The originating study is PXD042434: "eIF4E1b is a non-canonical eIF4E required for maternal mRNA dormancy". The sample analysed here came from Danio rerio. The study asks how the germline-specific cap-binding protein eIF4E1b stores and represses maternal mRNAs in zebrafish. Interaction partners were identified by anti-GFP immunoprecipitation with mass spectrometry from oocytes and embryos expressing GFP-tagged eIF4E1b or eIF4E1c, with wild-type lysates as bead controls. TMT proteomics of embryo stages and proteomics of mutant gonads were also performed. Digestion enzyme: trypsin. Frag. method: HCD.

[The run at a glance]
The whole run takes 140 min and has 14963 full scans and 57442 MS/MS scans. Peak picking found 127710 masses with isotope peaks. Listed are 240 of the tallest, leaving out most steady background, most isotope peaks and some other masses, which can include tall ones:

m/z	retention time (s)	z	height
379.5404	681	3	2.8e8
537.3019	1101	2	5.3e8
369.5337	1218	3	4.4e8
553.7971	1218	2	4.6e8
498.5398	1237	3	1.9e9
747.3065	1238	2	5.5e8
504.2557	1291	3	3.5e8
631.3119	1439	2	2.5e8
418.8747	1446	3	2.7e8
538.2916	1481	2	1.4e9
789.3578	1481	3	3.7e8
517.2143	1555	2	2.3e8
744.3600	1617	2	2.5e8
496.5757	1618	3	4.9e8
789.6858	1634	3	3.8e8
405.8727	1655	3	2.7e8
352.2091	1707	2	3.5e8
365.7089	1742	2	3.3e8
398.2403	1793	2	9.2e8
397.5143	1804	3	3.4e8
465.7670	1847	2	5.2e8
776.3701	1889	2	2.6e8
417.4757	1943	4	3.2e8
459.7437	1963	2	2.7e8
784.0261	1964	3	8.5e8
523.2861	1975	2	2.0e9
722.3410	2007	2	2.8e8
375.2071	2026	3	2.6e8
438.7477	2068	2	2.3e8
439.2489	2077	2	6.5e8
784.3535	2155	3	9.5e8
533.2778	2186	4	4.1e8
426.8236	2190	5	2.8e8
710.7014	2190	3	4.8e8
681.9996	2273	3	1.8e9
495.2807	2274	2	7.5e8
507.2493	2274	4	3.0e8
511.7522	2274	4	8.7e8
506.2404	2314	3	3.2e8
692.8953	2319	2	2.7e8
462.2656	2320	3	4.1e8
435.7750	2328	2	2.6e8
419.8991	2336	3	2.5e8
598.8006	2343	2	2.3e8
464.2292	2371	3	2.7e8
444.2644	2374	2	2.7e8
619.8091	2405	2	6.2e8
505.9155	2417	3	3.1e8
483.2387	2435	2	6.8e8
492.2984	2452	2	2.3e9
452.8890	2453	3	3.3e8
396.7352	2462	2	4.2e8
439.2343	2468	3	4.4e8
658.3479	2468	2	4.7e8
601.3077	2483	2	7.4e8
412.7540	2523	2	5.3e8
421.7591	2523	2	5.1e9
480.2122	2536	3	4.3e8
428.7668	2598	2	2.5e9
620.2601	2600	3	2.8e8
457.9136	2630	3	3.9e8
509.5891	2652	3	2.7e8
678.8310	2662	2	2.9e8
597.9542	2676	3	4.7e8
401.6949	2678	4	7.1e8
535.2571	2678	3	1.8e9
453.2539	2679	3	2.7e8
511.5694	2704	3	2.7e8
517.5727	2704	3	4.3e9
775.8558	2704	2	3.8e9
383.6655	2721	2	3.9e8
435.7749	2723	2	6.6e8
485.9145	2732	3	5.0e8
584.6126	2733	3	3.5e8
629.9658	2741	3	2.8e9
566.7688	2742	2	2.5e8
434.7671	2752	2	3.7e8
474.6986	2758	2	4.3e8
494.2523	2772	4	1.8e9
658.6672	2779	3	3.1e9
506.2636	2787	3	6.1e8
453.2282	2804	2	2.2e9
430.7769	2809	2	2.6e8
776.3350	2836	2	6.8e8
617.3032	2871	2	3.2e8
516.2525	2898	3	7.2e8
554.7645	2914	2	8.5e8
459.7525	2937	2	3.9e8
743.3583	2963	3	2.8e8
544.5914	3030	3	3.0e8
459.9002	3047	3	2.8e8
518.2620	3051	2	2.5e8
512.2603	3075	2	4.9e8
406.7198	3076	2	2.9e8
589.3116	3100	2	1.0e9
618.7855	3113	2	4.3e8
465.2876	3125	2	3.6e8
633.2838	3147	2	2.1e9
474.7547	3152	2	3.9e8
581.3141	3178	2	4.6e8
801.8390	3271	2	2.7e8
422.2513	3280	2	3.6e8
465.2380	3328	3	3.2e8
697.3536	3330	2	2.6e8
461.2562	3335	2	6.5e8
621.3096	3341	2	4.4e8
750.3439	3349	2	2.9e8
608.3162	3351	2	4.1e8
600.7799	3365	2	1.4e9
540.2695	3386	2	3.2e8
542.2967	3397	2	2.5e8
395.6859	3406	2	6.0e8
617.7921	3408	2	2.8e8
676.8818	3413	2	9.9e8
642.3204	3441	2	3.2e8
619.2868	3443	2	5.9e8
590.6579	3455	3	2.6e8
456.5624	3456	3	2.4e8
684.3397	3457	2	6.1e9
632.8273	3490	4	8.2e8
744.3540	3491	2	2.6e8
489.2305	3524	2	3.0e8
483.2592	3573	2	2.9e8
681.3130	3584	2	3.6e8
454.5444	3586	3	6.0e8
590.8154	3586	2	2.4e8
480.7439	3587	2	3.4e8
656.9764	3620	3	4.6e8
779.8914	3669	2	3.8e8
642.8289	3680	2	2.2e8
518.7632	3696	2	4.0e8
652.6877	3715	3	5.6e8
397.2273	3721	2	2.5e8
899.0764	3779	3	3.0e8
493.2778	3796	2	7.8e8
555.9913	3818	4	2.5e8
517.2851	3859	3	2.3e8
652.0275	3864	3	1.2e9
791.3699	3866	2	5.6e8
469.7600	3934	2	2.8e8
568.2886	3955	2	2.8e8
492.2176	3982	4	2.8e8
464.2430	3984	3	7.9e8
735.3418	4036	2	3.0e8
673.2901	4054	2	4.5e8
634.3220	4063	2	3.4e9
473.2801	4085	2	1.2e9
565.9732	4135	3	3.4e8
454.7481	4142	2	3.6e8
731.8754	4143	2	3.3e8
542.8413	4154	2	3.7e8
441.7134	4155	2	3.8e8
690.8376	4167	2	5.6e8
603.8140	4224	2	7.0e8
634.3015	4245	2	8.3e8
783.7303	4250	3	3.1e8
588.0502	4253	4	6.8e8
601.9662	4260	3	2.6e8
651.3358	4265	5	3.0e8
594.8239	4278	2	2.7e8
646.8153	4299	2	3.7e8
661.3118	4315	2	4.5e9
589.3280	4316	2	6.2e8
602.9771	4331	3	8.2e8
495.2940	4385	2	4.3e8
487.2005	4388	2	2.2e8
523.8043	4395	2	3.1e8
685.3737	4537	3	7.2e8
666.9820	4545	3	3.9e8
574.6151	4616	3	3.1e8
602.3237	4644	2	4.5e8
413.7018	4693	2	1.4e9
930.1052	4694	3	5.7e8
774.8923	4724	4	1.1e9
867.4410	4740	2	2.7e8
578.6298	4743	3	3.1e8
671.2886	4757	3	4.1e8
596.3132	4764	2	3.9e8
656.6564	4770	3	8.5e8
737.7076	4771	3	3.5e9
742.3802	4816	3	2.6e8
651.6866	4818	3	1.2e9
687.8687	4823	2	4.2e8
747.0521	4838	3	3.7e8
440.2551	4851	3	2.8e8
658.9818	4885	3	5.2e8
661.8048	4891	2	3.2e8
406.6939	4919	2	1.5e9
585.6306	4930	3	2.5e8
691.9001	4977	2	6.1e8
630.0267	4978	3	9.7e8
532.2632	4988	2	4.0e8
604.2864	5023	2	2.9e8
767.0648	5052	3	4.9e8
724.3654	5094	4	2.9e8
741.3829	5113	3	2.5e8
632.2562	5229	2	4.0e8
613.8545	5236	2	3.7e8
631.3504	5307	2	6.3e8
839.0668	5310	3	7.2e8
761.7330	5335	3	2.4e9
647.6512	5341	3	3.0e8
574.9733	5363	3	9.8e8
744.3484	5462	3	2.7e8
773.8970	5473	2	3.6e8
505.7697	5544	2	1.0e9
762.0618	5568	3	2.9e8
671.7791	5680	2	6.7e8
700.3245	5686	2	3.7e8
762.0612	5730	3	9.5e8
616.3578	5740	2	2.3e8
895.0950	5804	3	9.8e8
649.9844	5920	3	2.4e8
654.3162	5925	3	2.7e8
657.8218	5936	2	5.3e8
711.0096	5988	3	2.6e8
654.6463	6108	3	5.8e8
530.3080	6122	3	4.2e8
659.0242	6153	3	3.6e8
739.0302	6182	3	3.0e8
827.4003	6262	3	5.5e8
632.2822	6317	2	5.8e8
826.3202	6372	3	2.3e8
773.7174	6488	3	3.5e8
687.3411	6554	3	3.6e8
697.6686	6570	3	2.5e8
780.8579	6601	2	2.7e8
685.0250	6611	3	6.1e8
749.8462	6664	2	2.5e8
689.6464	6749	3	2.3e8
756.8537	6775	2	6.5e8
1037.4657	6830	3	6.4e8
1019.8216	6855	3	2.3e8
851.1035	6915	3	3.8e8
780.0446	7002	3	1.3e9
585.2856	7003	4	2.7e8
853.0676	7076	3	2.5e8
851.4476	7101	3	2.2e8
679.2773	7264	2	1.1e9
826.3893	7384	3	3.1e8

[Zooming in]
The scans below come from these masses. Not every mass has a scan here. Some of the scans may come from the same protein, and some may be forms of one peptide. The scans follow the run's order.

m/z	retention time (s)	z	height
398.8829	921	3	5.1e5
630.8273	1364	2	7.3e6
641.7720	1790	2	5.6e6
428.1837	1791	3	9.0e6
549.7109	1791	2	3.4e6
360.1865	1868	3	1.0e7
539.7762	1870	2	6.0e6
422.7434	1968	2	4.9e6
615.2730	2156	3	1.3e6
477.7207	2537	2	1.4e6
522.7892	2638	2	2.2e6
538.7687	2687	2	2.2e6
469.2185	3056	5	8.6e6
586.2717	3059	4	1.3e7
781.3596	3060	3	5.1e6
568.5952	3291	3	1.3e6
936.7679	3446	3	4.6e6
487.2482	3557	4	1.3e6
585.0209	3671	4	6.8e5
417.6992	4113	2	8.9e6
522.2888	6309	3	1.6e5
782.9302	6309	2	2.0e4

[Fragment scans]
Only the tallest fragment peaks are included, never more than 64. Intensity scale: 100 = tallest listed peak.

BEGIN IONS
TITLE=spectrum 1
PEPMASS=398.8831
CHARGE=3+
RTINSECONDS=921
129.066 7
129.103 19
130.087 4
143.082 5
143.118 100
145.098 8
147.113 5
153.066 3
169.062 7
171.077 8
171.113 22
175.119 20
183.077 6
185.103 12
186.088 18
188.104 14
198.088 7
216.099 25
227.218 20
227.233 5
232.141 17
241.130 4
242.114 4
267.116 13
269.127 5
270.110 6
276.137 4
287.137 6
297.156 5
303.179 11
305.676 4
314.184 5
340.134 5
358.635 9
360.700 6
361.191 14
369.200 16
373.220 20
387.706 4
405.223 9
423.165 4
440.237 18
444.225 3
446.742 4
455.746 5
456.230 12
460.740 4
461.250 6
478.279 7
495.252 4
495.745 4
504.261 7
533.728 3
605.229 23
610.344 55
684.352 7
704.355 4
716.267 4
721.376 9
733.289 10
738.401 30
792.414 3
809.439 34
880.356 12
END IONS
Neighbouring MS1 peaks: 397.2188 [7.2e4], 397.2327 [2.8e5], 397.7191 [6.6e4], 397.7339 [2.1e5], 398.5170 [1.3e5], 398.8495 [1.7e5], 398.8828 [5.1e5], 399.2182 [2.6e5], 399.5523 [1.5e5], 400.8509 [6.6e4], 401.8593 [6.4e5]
First choice: AVNTAQGLHQR [0.99]
Source protein: Stx6 protein (stx6, Q567Y3)
Annotated peaks: 175.12 = y1, 303.18 = y2, 440.24 = y3, 610.34 = y5, 305.68 = y5(2+), 738.40 = y6, 809.44 = y7, 405.22 = y7(2+), 455.75 = y8(2+), 171.11 = b2, 721.38 = y6-NH3, 361.19 = y6-NH3(2+), 792.41 = y7-NH3, 504.26 = y9-NH3(2+), 143.12 = a2, 186.09 = int. QG, 188.10 = int. NT-CO, 198.09 = int. NT-H2O, 216.10 = int. NT, 269.13 = int. NTA-H2O, 287.14 = int. NTA

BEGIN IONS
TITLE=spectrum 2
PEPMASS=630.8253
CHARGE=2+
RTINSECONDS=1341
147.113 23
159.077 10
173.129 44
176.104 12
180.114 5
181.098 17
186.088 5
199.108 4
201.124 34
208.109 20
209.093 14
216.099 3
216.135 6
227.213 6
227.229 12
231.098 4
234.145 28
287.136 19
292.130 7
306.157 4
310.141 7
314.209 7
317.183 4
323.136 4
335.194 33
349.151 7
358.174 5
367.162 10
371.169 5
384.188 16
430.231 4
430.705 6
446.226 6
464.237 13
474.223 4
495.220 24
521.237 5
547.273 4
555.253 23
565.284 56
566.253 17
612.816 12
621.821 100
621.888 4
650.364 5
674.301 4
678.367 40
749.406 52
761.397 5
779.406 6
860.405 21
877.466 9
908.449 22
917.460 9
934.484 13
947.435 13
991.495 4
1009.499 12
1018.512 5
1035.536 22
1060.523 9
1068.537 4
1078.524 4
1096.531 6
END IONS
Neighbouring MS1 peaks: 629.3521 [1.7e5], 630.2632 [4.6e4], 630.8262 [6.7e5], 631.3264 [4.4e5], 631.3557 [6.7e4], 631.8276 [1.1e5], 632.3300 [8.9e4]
First choice: QPTGQAITETSK [0.99]
Source protein: Activator of 90 kDa heat shock protein ATPase homolog 1 (ahsa1b, Q7SXN3)
Annotated peaks: 147.11 = y1, 234.15 = y2, 335.19 = y3, 464.24 = y4, 565.28 = y5, 678.37 = y6, 749.41 = y7, 877.47 = y8, 934.48 = y9, 1035.54 = y10, 384.19 = b4, 216.14 = y2-H2O, 317.18 = y3-H2O, 446.23 = y4-H2O, 547.27 = y5-H2O, 430.23 = y8-H2O(2+), 917.46 = y9-NH3, 1018.51 = y10-NH3, 208.11 = b2-H2O, 209.09 = b2-NH3, 310.14 = b3-NH3, 367.16 = b4-NH3, 495.22 = b5-NH3, 566.25 = b6-NH3, 779.41 = b8-H2O, 908.45 = b9-H2O, 1009.50 = b10-H2O, 1096.53 = b11-H2O, 621.82 = precursor-H2O(2+), 159.08 = int. TG, 181.10 = int. PT-H2O, 186.09 = int. GQ, 199.11 = int. PT, 231.10 = int. TE, 287.14 = int. TGQ, 358.17 = int. TGQA

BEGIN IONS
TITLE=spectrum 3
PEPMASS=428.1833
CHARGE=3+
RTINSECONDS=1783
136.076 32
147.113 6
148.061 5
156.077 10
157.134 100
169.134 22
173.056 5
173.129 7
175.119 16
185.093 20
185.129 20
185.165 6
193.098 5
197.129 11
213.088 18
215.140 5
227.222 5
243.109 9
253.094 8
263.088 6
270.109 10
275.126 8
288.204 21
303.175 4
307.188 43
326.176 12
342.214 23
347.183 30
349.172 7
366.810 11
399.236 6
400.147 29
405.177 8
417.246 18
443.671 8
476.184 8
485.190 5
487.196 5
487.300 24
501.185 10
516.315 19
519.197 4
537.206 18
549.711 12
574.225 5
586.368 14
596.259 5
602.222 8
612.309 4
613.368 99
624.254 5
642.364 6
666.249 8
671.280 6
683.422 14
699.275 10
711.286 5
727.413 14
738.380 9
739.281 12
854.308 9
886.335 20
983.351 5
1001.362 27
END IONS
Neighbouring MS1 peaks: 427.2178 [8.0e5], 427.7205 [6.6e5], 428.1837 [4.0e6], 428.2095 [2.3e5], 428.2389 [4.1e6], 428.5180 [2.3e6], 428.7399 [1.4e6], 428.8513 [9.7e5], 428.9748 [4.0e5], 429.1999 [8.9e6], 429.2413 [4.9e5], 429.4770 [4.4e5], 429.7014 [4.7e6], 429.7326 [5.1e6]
First choice: ALPDGYEHHDE [0.99]
Source protein: Cytochrome c oxidase subunit 6A1, mitochondrial isoform X1 (cox6a1, A0AC58G6A6)
Annotated peaks: 148.06 = y1, 263.09 = y2, 400.15 = y3, 537.21 = y4, 666.25 = y5, 886.34 = y7, 443.67 = y7(2+), 1001.36 = y8, 501.19 = y8(2+), 549.71 = y9(2+), 366.81 = y9(3+), 185.13 = b2, 519.20 = y4-H2O, 983.35 = y8-H2O, 157.13 = a2, 270.11 = int. PDG, 487.20 = int. GYEH, 699.28 = int. PDGYEH, 136.08 = imm Y

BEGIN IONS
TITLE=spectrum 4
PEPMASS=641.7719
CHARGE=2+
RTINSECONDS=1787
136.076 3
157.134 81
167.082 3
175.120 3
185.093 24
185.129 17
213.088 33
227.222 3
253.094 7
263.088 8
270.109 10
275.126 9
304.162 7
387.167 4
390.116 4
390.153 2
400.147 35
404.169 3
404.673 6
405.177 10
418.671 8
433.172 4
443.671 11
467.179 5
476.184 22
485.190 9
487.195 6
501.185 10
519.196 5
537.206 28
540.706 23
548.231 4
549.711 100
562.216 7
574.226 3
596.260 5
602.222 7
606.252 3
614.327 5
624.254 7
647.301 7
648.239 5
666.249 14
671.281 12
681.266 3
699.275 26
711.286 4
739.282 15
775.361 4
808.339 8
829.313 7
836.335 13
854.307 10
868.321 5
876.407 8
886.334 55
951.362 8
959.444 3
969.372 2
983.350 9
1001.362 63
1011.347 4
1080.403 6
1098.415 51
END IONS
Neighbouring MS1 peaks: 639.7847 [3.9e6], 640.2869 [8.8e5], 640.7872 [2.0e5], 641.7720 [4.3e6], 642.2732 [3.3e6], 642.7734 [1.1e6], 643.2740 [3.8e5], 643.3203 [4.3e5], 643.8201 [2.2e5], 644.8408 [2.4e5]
Same neutral mass as scan 3, in a different charge state and at about the same time. Recurring here: scan 3's y3, y4, y5, y7, y7(2+), y8, y8(2+) and y9(2+).
First choice: ALPDGYEHHDE [0.99]
Source protein: Cytochrome c oxidase subunit 6A1, mitochondrial isoform X1 (cox6a1, A0AC58G6A6)
Annotated peaks: 263.09 = y2, 400.15 = y3, 537.21 = y4, 666.25 = y5, 829.31 = y6, 886.33 = y7, 443.67 = y7(2+), 1001.36 = y8, 501.19 = y8(2+), 1098.42 = y9, 549.71 = y9(2+), 606.25 = y10(2+), 185.13 = b2, 519.20 = y4-H2O, 648.24 = y5-H2O, 868.32 = y7-H2O, 983.35 = y8-H2O, 1080.40 = y9-H2O, 540.71 = y9-H2O(2+), 157.13 = a2, 185.09 = int. PD-CO, 213.09 = int. PD, 253.09 = int. HD, 270.11 = int. PDG, 275.13 = int. HH, 390.15 = int. HHD, 404.17 = int. EHH, 433.17 = int. PDGY, 487.20 = int. GYEH, 562.22 = int. PDGYE, 699.28 = int. PDGYEH, 136.08 = imm Y

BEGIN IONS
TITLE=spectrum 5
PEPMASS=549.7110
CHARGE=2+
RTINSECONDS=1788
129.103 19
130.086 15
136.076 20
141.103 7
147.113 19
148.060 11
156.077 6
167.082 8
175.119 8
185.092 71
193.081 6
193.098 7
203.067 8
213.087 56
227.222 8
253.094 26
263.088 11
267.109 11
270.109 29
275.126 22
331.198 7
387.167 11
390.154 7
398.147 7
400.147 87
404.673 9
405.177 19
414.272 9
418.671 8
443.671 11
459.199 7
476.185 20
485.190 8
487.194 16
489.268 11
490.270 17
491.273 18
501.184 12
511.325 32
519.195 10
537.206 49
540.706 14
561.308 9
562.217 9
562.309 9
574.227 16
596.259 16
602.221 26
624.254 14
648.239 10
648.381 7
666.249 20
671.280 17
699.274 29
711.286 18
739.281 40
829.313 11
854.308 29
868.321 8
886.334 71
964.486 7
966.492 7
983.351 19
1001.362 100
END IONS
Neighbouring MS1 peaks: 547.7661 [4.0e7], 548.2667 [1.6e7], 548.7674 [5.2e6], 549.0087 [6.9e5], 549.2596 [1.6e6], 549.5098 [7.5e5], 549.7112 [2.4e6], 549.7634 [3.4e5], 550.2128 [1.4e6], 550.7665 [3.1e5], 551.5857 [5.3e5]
Compared with scan 3, the neutral mass is about 184.12 Da lighter. The two peak together, so the shorter may have broken off the longer in the ion source. Recurring here: scan 3's y2, y3, y4, y5, y7, y7(2+), y8 and y8(2+).
First choice: PDGYEHHDE [0.99]
Source protein: Cytochrome c oxidase subunit 6A1, mitochondrial isoform X1 (cox6a1, A0AC58G6A6)
Annotated peaks: 148.06 = y1, 263.09 = y2, 400.15 = y3, 537.21 = y4, 666.25 = y5, 829.31 = y6, 886.33 = y7, 443.67 = y7(2+), 1001.36 = y8, 501.18 = y8(2+), 213.09 = b2, 270.11 = b3, 562.22 = b5, 699.27 = b6, 418.67 = b7(2+), 476.19 = b8(2+), 519.20 = y4-H2O, 648.24 = y5-H2O, 868.32 = y7-H2O, 983.35 = y8-H2O, 185.09 = a2, 671.28 = a6, 540.71 = precursor-H2O(2+), 253.09 = int. HD, 267.11 = int. EH, 275.13 = int. HH, 390.15 = int. HHD, 487.19 = int. GYEH, 136.08 = imm Y

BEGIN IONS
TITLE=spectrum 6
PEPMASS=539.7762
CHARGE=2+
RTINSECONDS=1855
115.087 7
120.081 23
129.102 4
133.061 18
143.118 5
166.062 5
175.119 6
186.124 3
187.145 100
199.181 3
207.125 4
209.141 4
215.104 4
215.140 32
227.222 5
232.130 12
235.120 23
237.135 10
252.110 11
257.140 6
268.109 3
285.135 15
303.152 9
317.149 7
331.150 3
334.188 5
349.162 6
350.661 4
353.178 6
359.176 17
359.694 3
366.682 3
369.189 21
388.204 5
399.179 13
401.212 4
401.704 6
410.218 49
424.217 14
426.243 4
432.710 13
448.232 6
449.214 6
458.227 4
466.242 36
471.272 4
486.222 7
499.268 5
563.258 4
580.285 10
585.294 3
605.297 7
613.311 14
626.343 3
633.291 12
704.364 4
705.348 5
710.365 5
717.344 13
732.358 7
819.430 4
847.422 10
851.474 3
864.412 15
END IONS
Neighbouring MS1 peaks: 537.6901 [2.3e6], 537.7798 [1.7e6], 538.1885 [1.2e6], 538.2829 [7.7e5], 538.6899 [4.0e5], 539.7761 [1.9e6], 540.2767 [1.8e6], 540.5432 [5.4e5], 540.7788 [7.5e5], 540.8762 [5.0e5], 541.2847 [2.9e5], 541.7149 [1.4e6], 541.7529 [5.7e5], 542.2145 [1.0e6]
First choice: TLFHNPHVN [0.99]
Source protein: Cytochrome c oxidase subunit 6A1, mitochondrial isoform X1 (cox6a1, A0AC58G6A6)
Annotated peaks: 133.06 = y1, 232.13 = y2, 369.19 = y3, 466.24 = y4, 580.29 = y5, 717.34 = y6, 359.18 = y6(2+), 864.41 = y7, 432.71 = y7(2+), 215.14 = b2, 499.27 = b4, 613.31 = b5, 710.37 = b6, 847.42 = b7, 424.22 = b7(2+), 215.10 = y2-NH3, 448.23 = y4-H2O, 449.21 = y4-NH3, 563.26 = y5-NH3, 350.66 = y6-NH3(2+), 187.15 = a2, 471.27 = a4, 819.43 = a7, 207.13 = int. PH-CO, 209.14 = int. HV-CO, 235.12 = int. PH, 237.14 = int. HV, 252.11 = int. HN, 257.14 = int. FH-CO, 285.14 = int. FH, 334.19 = int. PHV, 349.16 = int. HNP, 399.18 = int. FHN, 486.22 = int. HNPH, 120.08 = imm F

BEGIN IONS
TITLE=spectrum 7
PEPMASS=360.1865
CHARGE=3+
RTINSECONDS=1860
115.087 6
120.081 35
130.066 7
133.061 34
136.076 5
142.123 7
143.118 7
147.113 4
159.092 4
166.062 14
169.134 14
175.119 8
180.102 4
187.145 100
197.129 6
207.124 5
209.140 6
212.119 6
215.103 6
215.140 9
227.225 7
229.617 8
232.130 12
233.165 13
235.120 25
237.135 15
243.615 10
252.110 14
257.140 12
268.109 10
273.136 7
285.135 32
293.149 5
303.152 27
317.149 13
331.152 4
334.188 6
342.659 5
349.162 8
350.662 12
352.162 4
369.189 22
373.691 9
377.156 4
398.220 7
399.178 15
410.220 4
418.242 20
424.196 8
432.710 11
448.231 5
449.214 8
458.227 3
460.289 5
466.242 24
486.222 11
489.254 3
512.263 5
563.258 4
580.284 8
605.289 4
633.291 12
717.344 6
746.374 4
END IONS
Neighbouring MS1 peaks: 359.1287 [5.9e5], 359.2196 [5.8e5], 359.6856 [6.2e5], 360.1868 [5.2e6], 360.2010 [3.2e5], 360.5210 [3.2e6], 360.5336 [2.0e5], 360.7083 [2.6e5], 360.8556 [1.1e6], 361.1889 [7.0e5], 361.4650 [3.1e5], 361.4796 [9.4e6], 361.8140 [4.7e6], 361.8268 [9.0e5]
The same neutral mass as scan 6, at another charge and at about the same time. Recurring here: scan 6's b2, y1, y2, y3, y4, y5, y6 and y7(2+).
First choice: TLFHNPHVN [0.99]
Source protein: Cytochrome c oxidase subunit 6A1, mitochondrial isoform X1 (cox6a1, A0AC58G6A6)
Annotated peaks: 133.06 = y1, 232.13 = y2, 369.19 = y3, 466.24 = y4, 580.28 = y5, 717.34 = y6, 432.71 = y7(2+), 489.25 = y8(2+), 215.14 = b2, 215.10 = y2-NH3, 352.16 = y3-NH3, 448.23 = y4-H2O, 449.21 = y4-NH3, 563.26 = y5-NH3, 350.66 = y6-NH3(2+), 424.20 = y7-NH3(2+), 197.13 = b2-H2O, 187.15 = a2, 207.12 = int. PH-CO, 209.14 = int. HV-CO, 235.12 = int. PH, 237.14 = int. HV, 252.11 = int. HN, 257.14 = int. FH-CO, 285.14 = int. FH, 334.19 = int. PHV, 349.16 = int. HNP, 398.22 = int. LFH, 399.18 = int. FHN, 486.22 = int. HNPH, 512.26 = int. LFHN, 120.08 = imm F

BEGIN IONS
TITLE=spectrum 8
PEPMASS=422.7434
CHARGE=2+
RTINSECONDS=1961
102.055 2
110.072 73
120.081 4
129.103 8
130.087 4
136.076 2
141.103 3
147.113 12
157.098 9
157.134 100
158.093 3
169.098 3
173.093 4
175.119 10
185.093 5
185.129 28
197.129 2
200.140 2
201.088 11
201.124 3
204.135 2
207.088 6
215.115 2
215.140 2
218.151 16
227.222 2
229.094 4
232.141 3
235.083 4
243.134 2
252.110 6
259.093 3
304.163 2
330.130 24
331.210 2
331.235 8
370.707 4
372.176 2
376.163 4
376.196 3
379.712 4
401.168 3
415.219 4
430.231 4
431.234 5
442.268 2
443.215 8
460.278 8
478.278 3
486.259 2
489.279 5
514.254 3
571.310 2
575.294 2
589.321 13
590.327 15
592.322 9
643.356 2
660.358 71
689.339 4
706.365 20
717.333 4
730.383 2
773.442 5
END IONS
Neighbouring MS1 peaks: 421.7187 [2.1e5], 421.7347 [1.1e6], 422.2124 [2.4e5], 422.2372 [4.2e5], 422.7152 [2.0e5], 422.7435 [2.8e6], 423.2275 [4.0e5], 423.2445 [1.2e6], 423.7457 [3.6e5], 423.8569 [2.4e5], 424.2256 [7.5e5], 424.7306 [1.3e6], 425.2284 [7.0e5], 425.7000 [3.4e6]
First choice: ALAEEIAK [0.99]
Source protein: ATP synthase peripheral stalk subunit F6, mitochondrial (si:ch211-140m22.7, A0A8M3B5K9)
Annotated peaks: 147.11 = y1, 218.15 = y2, 331.24 = y3, 460.28 = y4, 589.32 = y5, 660.36 = y6, 773.44 = y7, 185.13 = b2, 514.25 = b5, 129.10 = y1-H2O, 130.09 = y1-NH3, 200.14 = y2-H2O, 201.12 = y2-NH3, 442.27 = y4-H2O, 571.31 = y5-H2O, 157.13 = a2, 486.26 = a5, 173.09 = int. AE-CO, 201.09 = int. AE, 215.14 = int. EI-CO, 243.13 = int. EI, 259.09 = int. EE, 330.13 = int. AEE, 372.18 = int. EEI, 443.22 = int. LAEE, 102.06 = imm E

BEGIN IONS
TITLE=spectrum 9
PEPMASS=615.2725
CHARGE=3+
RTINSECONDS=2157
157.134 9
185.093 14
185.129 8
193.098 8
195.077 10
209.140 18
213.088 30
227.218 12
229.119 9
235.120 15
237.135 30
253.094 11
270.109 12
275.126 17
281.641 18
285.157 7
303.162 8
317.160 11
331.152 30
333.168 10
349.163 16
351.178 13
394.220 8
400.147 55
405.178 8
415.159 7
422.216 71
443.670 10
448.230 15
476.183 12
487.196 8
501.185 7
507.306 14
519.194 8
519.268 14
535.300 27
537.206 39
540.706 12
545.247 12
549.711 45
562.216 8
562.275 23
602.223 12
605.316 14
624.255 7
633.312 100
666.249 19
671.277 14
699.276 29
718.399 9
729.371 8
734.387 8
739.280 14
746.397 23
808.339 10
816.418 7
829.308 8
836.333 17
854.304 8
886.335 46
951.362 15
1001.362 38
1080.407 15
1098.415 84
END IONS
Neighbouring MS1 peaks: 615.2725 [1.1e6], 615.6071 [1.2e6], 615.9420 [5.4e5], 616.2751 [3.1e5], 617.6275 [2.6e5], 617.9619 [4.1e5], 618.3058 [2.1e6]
Compared with scan 4, the neutral mass is about 561.27 Da heavier. The peaks in common include that scan's y5, y6, y7, y7(2+), y8, y8(2+), y9 and y9(2+). Shifted by that mass: that scan's b2 to 746.40 (b7 here).
First choice: NPHVNALPDGYEHHDE [0.99]
Source protein: Cytochrome c oxidase subunit 6A1, mitochondrial isoform X1 (cox6a1, A0AC58G6A6)
Annotated peaks: 400.15 = y3, 537.21 = y4, 666.25 = y5, 829.31 = y6, 415.16 = y6(2+), 886.34 = y7, 443.67 = y7(2+), 1001.36 = y8, 501.19 = y8(2+), 1098.42 = y9, 549.71 = y9(2+), 349.16 = b3, 448.23 = b4, 562.28 = b5, 281.64 = b5(2+), 633.31 = b6, 317.16 = b6(2+), 746.40 = b7, 519.19 = y4-H2O, 1080.41 = y9-H2O, 540.71 = y9-H2O(2+), 808.34 = y14-NH3(2+), 195.08 = b2-NH3, 331.15 = b3-H2O, 545.25 = b5-NH3, 729.37 = b7-NH3, 605.32 = a6, 718.40 = a7, 157.13 = int. AL-CO, 185.09 = int. PD-CO, 185.13 = int. AL, 209.14 = int. HV-CO, 213.09 = int. PD, 235.12 = int. PH, 237.14 = int. HV, 253.09 = int. HD, 270.11 = int. PDG, 275.13 = int. HH, 285.16 = int. VNA, 351.18 = int. HVN, 422.22 = int. HVNA, 487.20 = int. GYEH, 519.27 = int. PHVNA, 562.22 = int. PDGYE, 699.28 = int. PDGYEH

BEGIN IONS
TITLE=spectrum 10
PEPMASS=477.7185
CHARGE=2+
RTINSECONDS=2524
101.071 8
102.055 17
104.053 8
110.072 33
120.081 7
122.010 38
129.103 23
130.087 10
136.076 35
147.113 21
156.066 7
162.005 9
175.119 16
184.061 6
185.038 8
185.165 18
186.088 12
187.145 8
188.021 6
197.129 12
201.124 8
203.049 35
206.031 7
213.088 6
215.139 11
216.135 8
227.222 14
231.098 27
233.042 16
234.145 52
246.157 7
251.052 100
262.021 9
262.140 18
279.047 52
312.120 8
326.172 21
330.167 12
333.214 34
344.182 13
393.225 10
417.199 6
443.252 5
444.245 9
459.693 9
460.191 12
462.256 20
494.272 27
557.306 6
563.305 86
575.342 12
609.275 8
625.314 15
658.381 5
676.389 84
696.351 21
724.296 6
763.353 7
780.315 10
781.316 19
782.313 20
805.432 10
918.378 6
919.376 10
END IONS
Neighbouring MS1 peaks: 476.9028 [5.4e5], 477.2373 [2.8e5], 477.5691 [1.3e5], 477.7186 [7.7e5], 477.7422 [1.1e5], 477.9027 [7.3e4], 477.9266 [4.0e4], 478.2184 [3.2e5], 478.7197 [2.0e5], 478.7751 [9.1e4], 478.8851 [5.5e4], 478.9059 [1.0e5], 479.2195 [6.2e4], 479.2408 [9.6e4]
First choice: C[+45.9877]EITEVSK [0.90]
Source protein: Activator of 90 kDa heat shock protein ATPase homolog 1 (ahsa1b, Q7SXN3)
Annotated peaks: 147.11 = y1, 234.15 = y2, 333.21 = y3, 462.26 = y4, 563.31 = y5, 676.39 = y6, 805.43 = y7, 279.05 = b2, 129.10 = y1-H2O, 130.09 = y1-NH3, 216.14 = y2-H2O, 444.25 = y4-H2O, 658.38 = y6-H2O, 122.01 = a1, 251.05 = a2, 187.15 = int. IT-CO, 197.13 = int. IT-H2O, 213.09 = int. TE-H2O, 215.14 = int. IT, 231.10 = int. TE, 326.17 = int. EIT-H2O, 330.17 = int. TEV, 344.18 = int. EIT, 417.20 = int. TEVS, 443.25 = int. ITEV, 102.06 = imm E

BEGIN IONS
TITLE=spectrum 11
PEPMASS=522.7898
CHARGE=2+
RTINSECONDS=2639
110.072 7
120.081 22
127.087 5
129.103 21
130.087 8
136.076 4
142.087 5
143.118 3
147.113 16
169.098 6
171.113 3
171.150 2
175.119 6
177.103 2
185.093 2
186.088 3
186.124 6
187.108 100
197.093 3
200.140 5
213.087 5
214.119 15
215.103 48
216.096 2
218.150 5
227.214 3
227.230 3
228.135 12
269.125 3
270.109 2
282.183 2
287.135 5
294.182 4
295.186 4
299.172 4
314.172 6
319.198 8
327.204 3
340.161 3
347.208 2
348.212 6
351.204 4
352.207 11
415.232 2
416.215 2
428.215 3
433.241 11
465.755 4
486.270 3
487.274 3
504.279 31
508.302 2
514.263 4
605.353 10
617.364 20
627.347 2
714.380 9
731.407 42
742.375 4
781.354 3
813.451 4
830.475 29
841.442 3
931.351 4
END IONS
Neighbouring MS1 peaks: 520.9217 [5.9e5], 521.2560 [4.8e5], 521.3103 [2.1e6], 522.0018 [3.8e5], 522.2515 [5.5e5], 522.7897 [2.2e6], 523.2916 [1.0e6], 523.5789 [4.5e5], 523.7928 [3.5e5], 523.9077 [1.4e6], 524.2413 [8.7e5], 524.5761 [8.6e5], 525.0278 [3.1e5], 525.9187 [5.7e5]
First choice: DVVNIANTAK [0.99]
Source protein: Ubiquinone biosynthesis protein (coq9, A5PLI6)
Annotated peaks: 147.11 = y1, 218.15 = y2, 319.20 = y3, 433.24 = y4, 504.28 = y5, 617.36 = y6, 731.41 = y7, 830.48 = y8, 215.10 = b2, 314.17 = b3, 428.22 = b4, 129.10 = y1-H2O, 130.09 = y1-NH3, 200.14 = y2-H2O, 415.23 = y4-H2O, 416.22 = y4-NH3, 486.27 = y5-H2O, 714.38 = y7-NH3, 813.45 = y8-NH3, 197.09 = b2-H2O, 187.11 = a2, 186.09 = int. AN, 186.12 = int. VN-CO, 214.12 = int. VN, 216.10 = int. NT, 228.14 = int. NI, 269.13 = int. ANT-H2O, 287.14 = int. ANT, 299.17 = int. NIA, 327.20 = int. VNI

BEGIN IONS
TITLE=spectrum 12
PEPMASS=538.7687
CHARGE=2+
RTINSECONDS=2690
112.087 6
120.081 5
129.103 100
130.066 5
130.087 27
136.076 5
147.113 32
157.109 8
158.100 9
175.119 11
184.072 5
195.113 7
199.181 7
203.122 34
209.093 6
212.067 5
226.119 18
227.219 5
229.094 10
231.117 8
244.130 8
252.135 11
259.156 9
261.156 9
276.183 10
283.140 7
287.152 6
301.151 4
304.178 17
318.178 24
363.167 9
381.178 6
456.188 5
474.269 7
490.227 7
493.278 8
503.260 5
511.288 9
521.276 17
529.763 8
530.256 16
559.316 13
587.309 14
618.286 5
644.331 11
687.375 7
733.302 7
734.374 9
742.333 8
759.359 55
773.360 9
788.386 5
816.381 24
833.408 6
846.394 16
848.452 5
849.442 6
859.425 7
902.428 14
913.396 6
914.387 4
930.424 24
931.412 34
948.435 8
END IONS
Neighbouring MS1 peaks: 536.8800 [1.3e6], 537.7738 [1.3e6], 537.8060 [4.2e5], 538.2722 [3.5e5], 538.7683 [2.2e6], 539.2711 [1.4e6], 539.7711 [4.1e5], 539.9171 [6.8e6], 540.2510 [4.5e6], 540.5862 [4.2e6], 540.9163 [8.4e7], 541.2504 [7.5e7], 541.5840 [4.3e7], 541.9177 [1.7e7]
First choice: RFPWGDGNK [0.99]
Source protein: Cytochrome c oxidase subunit 6A1, mitochondrial isoform X1 (cox6a1, A0AC58G6A6)
Annotated peaks: 147.11 = y1, 261.16 = y2, 318.18 = y3, 490.23 = y5, 773.36 = y7, 304.18 = b2, 587.31 = b4, 644.33 = b5, 759.36 = b6, 816.38 = b7, 930.42 = b8, 129.10 = y1-H2O, 130.09 = y1-NH3, 244.13 = y2-NH3, 301.15 = y3-NH3, 287.15 = b2-NH3, 742.33 = b6-NH3, 913.40 = b8-NH3, 276.18 = a2, 559.32 = a4, 788.39 = a7, 902.43 = a8, 529.76 = precursor-H2O(2+), 530.26 = precursor-NH3(2+), 456.19 = int. PWGD, 112.09 = imm R-NH3, 120.08 = imm F

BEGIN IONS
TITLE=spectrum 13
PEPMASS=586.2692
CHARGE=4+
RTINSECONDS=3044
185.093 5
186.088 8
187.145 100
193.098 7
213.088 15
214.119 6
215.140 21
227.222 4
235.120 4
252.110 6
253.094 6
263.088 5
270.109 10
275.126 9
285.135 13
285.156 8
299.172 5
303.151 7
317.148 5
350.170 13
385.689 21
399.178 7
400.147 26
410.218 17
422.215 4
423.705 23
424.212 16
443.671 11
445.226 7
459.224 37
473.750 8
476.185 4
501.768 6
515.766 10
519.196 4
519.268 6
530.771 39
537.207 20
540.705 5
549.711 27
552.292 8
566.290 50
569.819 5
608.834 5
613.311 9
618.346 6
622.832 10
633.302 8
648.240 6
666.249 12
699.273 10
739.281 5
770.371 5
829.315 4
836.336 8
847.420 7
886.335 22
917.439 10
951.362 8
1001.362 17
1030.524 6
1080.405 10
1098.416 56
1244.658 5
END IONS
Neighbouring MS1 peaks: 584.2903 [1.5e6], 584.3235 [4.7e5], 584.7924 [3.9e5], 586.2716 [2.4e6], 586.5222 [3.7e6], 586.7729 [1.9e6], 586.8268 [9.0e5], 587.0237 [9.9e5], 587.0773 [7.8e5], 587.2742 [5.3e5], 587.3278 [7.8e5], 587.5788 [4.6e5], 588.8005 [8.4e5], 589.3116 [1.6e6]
Compared with scan 9, the neutral mass is about 498.25 Da heavier. The peaks in common include scan 9's y4, y5, y6, y7, y7(2+), y8, y9 and y9(2+). Moved by the same mass, divided by the ion's charge: that scan's b3 to 847.42 (b7 here), b5(2+) to 530.77 (b9(2+) here), b6(2+) to 566.29 (b10(2+) here), b7 to 1244.66 (b11 here).
First choice: TLFHNPHVNALPDGYEHHDE [0.99]
Source protein: Cytochrome c oxidase subunit 6A1, mitochondrial isoform X1 (cox6a1, A0AC58G6A6)
Annotated peaks: 263.09 = y2, 400.15 = y3, 537.21 = y4, 666.25 = y5, 829.32 = y6, 886.34 = y7, 443.67 = y7(2+), 1001.36 = y8, 1098.42 = y9, 549.71 = y9(2+), 215.14 = b2, 613.31 = b5, 847.42 = b7, 424.21 = b7(2+), 473.75 = b8(2+), 530.77 = b9(2+), 566.29 = b10(2+), 1244.66 = b11, 622.83 = b11(2+), 519.20 = y4-H2O, 648.24 = y5-H2O, 1080.41 = y9-H2O, 540.71 = y9-H2O(2+), 187.15 = a2, 185.09 = int. PD-CO, 186.09 = int. NA, 213.09 = int. PD, 214.12 = int. VN, 235.12 = int. PH, 252.11 = int. HN, 253.09 = int. HD, 270.11 = int. PDG, 275.13 = int. HH, 285.14 = int. FH, 285.16 = int. VNA, 299.17 = int. NAL, 399.18 = int. FHN, 422.22 = int. HVNA, 519.27 = int. PHVNA, 699.27 = int. PDGYEH

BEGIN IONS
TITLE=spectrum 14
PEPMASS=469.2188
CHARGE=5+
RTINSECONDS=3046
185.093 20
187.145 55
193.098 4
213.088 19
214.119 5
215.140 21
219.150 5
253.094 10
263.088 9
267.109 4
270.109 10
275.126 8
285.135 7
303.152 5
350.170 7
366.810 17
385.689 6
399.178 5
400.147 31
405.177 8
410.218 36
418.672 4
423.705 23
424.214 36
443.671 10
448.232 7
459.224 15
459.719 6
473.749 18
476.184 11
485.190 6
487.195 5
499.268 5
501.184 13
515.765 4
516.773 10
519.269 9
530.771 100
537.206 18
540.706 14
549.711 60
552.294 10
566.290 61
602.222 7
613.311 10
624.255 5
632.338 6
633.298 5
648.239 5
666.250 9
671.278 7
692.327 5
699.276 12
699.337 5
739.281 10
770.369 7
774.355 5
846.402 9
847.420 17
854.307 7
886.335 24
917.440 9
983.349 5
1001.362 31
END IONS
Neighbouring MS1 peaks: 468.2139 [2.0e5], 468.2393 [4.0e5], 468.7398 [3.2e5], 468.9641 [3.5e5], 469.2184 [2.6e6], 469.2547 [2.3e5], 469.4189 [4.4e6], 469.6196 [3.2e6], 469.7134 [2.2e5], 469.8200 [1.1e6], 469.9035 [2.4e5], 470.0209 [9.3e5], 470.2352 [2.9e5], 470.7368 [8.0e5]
The same neutral mass as scan 13, in a different charge state and at about the same time. The peaks in common include that scan's y2, y3, y4, y5, y7, y7(2+), y8 and y9(2+).
First choice: TLFHNPHVNALPDGYEHHDE [0.99]
Source protein: Cytochrome c oxidase subunit 6A1, mitochondrial isoform X1 (cox6a1, A0AC58G6A6)
Annotated peaks: 263.09 = y2, 400.15 = y3, 537.21 = y4, 666.25 = y5, 886.34 = y7, 443.67 = y7(2+), 1001.36 = y8, 501.18 = y8(2+), 549.71 = y9(2+), 366.81 = y9(3+), 215.14 = b2, 499.27 = b4, 613.31 = b5, 847.42 = b7, 424.21 = b7(2+), 473.75 = b8(2+), 530.77 = b9(2+), 566.29 = b10(2+), 648.24 = y5-H2O, 983.35 = y8-H2O, 540.71 = y9-H2O(2+), 187.15 = a2, 185.09 = int. PD-CO, 213.09 = int. PD, 214.12 = int. VN, 253.09 = int. HD, 267.11 = int. EH, 270.11 = int. PDG, 275.13 = int. HH, 285.14 = int. FH, 399.18 = int. FHN, 448.23 = int. NPHV, 487.20 = int. GYEH, 519.27 = int. PHVNA, 699.28 = int. PDGYEH

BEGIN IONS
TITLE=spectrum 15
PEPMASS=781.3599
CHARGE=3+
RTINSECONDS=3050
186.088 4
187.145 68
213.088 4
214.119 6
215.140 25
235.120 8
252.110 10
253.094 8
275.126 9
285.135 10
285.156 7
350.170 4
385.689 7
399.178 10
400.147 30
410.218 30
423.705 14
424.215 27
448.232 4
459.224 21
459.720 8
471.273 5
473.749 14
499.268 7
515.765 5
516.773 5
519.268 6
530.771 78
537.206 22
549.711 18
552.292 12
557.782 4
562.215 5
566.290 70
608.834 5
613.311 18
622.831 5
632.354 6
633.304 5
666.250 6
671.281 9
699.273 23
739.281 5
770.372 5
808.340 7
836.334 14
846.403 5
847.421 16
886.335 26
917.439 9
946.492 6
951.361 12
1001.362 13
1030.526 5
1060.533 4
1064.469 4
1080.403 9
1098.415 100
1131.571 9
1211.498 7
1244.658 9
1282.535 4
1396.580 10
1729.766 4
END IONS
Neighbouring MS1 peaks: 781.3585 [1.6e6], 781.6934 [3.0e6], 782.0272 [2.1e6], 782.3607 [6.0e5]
Same neutral mass as scan 14, at another charge and at about the same time. Recurring here: scan 14's b9(2+), b10(2+), y3, y4, y5, y7, y8 and y9(2+).
First choice: TLFHNPHVNALPDGYEHHDE [0.99]
Source protein: Cytochrome c oxidase subunit 6A1, mitochondrial isoform X1 (cox6a1, A0AC58G6A6)
Annotated peaks: 400.15 = y3, 537.21 = y4, 666.25 = y5, 886.34 = y7, 1001.36 = y8, 1098.42 = y9, 549.71 = y9(2+), 1211.50 = y10, 1282.54 = y11, 1396.58 = y12, 1729.77 = y15, 1064.47 = y18(2+), 215.14 = b2, 499.27 = b4, 613.31 = b5, 847.42 = b7, 424.22 = b7(2+), 946.49 = b8, 473.75 = b8(2+), 1060.53 = b9, 530.77 = b9(2+), 1131.57 = b10, 566.29 = b10(2+), 1244.66 = b11, 622.83 = b11(2+), 1080.40 = y9-H2O, 808.34 = y14-NH3(2+), 557.78 = b10-NH3(2+), 187.15 = a2, 471.27 = a4, 186.09 = int. NA, 213.09 = int. PD, 214.12 = int. VN, 235.12 = int. PH, 252.11 = int. HN, 253.09 = int. HD, 275.13 = int. HH, 285.14 = int. FH, 285.16 = int. VNA, 399.18 = int. FHN, 448.23 = int. NPHV, 519.27 = int. PHVNA, 562.22 = int. PDGYE, 632.35 = int. PHVNAL, 699.27 = int. PDGYEH

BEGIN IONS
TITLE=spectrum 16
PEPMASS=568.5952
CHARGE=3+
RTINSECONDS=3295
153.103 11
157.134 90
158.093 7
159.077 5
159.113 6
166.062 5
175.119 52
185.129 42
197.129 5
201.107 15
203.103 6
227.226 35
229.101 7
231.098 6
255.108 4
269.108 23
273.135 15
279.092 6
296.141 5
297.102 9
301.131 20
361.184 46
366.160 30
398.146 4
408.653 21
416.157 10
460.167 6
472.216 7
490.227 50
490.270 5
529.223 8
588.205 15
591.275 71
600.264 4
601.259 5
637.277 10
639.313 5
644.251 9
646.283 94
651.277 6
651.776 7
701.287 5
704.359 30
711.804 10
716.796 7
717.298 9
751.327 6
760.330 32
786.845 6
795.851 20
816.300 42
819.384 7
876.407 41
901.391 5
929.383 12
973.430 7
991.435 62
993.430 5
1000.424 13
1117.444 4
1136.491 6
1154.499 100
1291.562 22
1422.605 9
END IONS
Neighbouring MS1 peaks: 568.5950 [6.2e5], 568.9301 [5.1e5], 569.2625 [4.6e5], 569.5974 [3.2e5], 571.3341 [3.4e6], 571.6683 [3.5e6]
First choice: IAPMHYDGDLTEADR [0.99]
Source protein: Neuroguidin (ngdn, Q6PFJ1)
Annotated peaks: 175.12 = y1, 361.18 = y3, 490.23 = y4, 591.28 = y5, 296.14 = y5(2+), 704.36 = y6, 819.38 = y7, 876.41 = y8, 991.44 = y9, 1154.50 = y10, 1291.56 = y11, 646.28 = y11(2+), 1422.61 = y12, 711.80 = y12(2+), 760.33 = y13(2+), 795.85 = y14(2+), 185.13 = b2, 1000.42 = b9, 158.09 = y1-NH3, 472.22 = y4-H2O, 973.43 = y9-H2O, 1136.49 = y10-H2O, 637.28 = y11-H2O(2+), 751.33 = y13-H2O(2+), 786.85 = y14-H2O(2+), 157.13 = a2, 201.11 = int. PM-CO, 203.10 = int. TE-CO, 229.10 = int. PM, 231.10 = int. TE, 269.11 = int. MH, 273.14 = int. HY-CO, 301.13 = int. HY, 366.16 = int. PMH, 416.16 = int. HYD, 529.22 = int. PMHY, 644.25 = int. PMHYD

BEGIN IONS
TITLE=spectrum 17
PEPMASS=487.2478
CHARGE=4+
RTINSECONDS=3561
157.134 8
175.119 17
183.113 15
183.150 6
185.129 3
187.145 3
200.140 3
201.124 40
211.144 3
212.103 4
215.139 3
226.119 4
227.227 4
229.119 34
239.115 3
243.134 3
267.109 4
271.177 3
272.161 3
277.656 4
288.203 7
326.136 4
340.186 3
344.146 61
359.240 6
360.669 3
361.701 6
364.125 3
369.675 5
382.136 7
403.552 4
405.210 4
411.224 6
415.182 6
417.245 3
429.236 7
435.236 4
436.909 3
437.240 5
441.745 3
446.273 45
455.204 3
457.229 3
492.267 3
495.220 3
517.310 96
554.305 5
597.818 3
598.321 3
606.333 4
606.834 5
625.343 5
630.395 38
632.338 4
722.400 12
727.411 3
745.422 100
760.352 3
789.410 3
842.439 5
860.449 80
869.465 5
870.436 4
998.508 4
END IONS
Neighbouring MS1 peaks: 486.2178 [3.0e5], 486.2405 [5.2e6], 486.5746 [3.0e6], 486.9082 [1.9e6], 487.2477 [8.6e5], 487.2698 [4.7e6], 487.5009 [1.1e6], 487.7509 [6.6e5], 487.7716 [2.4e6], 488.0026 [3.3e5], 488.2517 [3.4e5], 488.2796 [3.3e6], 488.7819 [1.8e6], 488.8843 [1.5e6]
First choice: HEDLKDPLEFPAHELR [0.90]
Source protein: Transcription elongation factor SPT5 (supt5h, Q9DDT5)
Annotated peaks: 175.12 = y1, 288.20 = y2, 417.25 = y3, 554.31 = y4, 277.66 = y4(2+), 625.34 = y5, 722.40 = y6, 361.70 = y6(2+), 869.47 = y7, 435.24 = y7(2+), 998.51 = y8, 403.55 = y10(3+), 267.11 = b2, 382.14 = b3, 495.22 = b4, 369.68 = b6(2+), 271.18 = y2-NH3, 364.13 = b3-H2O, 360.67 = b6-H2O(2+), 239.12 = a2
Probably co-isolated: LDDLASAIR, charge 2, m/z 487.27; its peaks: 229.12 = b2, 344.15 = b3, 359.24 = y3, 446.27 = y4, 457.23 = b4, 517.31 = y5, 630.40 = y6, 745.42 = y7, 860.45 = y8

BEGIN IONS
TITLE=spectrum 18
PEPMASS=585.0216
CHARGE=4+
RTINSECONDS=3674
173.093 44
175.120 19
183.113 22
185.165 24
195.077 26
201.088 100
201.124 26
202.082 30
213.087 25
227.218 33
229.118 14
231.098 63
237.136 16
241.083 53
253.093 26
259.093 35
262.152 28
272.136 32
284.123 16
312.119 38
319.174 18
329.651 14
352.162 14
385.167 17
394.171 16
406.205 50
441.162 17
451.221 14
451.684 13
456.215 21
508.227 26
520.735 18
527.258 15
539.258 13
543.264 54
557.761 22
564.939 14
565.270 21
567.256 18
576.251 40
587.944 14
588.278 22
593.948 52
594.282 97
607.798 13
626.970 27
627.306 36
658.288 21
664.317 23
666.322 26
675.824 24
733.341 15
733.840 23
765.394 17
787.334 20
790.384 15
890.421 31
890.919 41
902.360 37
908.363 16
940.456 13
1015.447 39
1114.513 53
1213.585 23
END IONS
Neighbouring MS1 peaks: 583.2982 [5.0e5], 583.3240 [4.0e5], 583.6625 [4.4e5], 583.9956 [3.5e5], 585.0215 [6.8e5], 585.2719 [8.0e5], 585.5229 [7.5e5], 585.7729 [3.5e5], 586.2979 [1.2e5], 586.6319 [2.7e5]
First choice: EEAEVSNLDHVVLDEDHSGSR [0.99]
Source protein: Transcription elongation factor SPT5 (supt5h, Q9DDT5)
Annotated peaks: 175.12 = y1, 262.15 = y2, 319.17 = y3, 406.21 = y4, 543.26 = y5, 272.14 = y5(2+), 658.29 = y6, 329.65 = y6(2+), 787.33 = y7, 394.17 = y7(2+), 902.36 = y8, 451.68 = y8(2+), 1015.45 = y9, 508.23 = y9(2+), 1114.51 = y10, 557.76 = y10(2+), 1213.59 = y11, 675.82 = y12(2+), 733.34 = y13(2+), 564.94 = y15(3+), 890.42 = y16(2+), 593.95 = y16(3+), 626.97 = y17(3+), 259.09 = b2, 385.17 = y7-H2O(2+), 241.08 = b2-H2O, 312.12 = b3-H2O, 441.16 = b4-H2O, 231.10 = a2, 173.09 = int. EA-CO, 201.09 = int. EA, 201.12 = int. EV-CO, 202.08 = int. SN, 229.12 = int. EV, 237.14 = int. HV, 253.09 = int. DH, 352.16 = int. DHV, 565.27 = y15(3+) isotope, 594.28 = y16(3+) isotope, 627.31 = y17(3+) isotope, 733.84 = y13(2+) isotope, 890.92 = y16(2+) isotope

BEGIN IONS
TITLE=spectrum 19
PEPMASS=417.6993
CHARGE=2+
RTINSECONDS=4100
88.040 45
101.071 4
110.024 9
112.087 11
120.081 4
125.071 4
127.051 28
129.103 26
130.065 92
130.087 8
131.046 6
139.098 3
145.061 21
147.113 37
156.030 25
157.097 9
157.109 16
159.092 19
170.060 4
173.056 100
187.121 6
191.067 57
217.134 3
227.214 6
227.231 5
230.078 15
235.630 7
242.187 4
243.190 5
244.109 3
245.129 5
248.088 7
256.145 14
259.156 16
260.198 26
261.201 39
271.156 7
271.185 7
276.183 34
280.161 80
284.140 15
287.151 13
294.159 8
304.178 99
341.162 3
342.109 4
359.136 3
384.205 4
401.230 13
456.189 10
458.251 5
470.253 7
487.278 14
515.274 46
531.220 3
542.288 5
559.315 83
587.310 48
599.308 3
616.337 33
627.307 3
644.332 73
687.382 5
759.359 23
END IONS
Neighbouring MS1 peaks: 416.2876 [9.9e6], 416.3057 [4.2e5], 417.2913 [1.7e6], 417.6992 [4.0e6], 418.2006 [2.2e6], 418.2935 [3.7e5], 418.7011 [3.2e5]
Compared with scan 12, this peptide measures about 242.14 Da lighter. Recurring here: scan 12's b2, b4, b5 and b6. Moved by the same mass: scan 12's y5 to 248.09 (y3 here), y7 to 531.22 (y5 here).
First choice: RFPWGDG [0.95]
Source protein: Cytochrome c oxidase subunit 6A1, mitochondrial isoform X1 (cox6a1, A0AC58G6A6)
Annotated peaks: 191.07 = y2, 248.09 = y3, 531.22 = y5, 304.18 = b2, 401.23 = b3, 587.31 = b4, 294.16 = b4(2+), 644.33 = b5, 759.36 = b6, 173.06 = y2-H2O, 230.08 = y3-H2O, 287.15 = b2-NH3, 384.21 = b3-NH3, 627.31 = b5-NH3, 276.18 = a2, 559.32 = a4, 616.34 = a5, 341.16 = int. PWG, 359.14 = int. WGD, 456.19 = int. PWGD, 88.04 = imm D, 112.09 = imm R-NH3, 120.08 = imm F, 159.09 = imm W

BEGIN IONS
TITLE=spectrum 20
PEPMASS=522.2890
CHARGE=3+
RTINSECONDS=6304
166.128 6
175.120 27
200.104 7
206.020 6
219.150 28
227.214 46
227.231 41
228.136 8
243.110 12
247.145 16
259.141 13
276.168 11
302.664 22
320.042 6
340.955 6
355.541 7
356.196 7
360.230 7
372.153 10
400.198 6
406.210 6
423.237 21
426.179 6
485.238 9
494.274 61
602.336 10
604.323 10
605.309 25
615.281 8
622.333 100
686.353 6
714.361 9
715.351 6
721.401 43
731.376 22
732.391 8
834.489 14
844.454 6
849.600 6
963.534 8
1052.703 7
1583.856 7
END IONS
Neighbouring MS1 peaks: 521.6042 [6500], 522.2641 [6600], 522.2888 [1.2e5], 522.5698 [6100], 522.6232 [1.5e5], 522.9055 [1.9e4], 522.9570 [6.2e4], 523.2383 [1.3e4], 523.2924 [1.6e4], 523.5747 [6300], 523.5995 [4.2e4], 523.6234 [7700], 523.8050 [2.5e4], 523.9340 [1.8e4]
First choice: VFLNQELVQAFTR [0.99]
Source protein: Activator of 90 kDa heat shock protein ATPase homolog 1 (ahsa1b, Q7SXN3)
Annotated peaks: 175.12 = y1, 276.17 = y2, 423.24 = y3, 494.27 = y4, 622.33 = y5, 721.40 = y6, 834.49 = y7, 963.53 = y8, 247.15 = b2, 360.23 = b3, 602.34 = b5, 731.38 = b6, 844.45 = b7, 259.14 = y2-NH3, 406.21 = y3-NH3, 604.32 = y5-H2O, 605.31 = y5-NH3, 302.66 = y5-H2O(2+), 219.15 = a2, 200.10 = int. QA, 228.14 = int. LN, 243.11 = int. NQ, 356.20 = int. LNQ, 372.15 = int. NQE, 485.24 = int. LNQE

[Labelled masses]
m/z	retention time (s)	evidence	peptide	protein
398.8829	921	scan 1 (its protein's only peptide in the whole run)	AVNTAQGLHQR	stx6 (rests on one peptide)
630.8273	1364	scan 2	QPTGQAITETSK	ahsa1b
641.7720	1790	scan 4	ALPDGYEHHDE	cox6a1
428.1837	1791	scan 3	ALPDGYEHHDE	cox6a1
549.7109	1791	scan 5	PDGYEHHDE	cox6a1
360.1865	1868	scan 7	TLFHNPHVN	cox6a1
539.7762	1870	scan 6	TLFHNPHVN	cox6a1
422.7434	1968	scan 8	ALAEEIAK	si:ch211-140m22.7
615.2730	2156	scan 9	NPHVNALPDGYEHHDE	cox6a1
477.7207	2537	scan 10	C[+45.9877]EITEVSK	ahsa1b
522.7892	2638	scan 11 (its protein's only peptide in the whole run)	DVVNIANTAK	coq9 (rests on one peptide)
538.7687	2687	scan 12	RFPWGDGNK	cox6a1
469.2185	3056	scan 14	TLFHNPHVNALPDGYEHHDE	cox6a1
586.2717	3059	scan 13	TLFHNPHVNALPDGYEHHDE	cox6a1
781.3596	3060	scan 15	TLFHNPHVNALPDGYEHHDE	cox6a1
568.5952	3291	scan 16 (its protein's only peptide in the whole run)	IAPMHYDGDLTEADR	ngdn (rests on one peptide)
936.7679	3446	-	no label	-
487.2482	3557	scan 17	HEDLKDPLEFPAHELR	supt5h
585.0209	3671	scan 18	EEAEVSNLDHVVLDEDHSGSR	supt5h
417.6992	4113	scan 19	RFPWGDG	cox6a1
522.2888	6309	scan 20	VFLNQELVQAFTR	ahsa1b
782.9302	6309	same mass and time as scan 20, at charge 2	VFLNQELVQAFTR	ahsa1b

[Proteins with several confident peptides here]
- Scans 2, 10 and 20: 3 peptides of Activator of 90 kDa heat shock protein ATPase homolog 1 (ahsa1b, Q7SXN3). These scans cover residues 56-63, 174-185 and 225-237 of its 338 residues.
- Scans 3, 4, 5, 6, 7, 9, 12, 13, 14, 15 and 19: 7 peptides of Cytochrome c oxidase subunit 6A1, mitochondrial isoform X1 (cox6a1, A0AC58G6A6). These scans cover residues 132-160 of its 160 residues.
- Scans 17 and 18: 2 peptides of Transcription elongation factor SPT5 (supt5h, Q9DDT5). These scans cover residues 102-122 and 453-468 of its 1084 residues.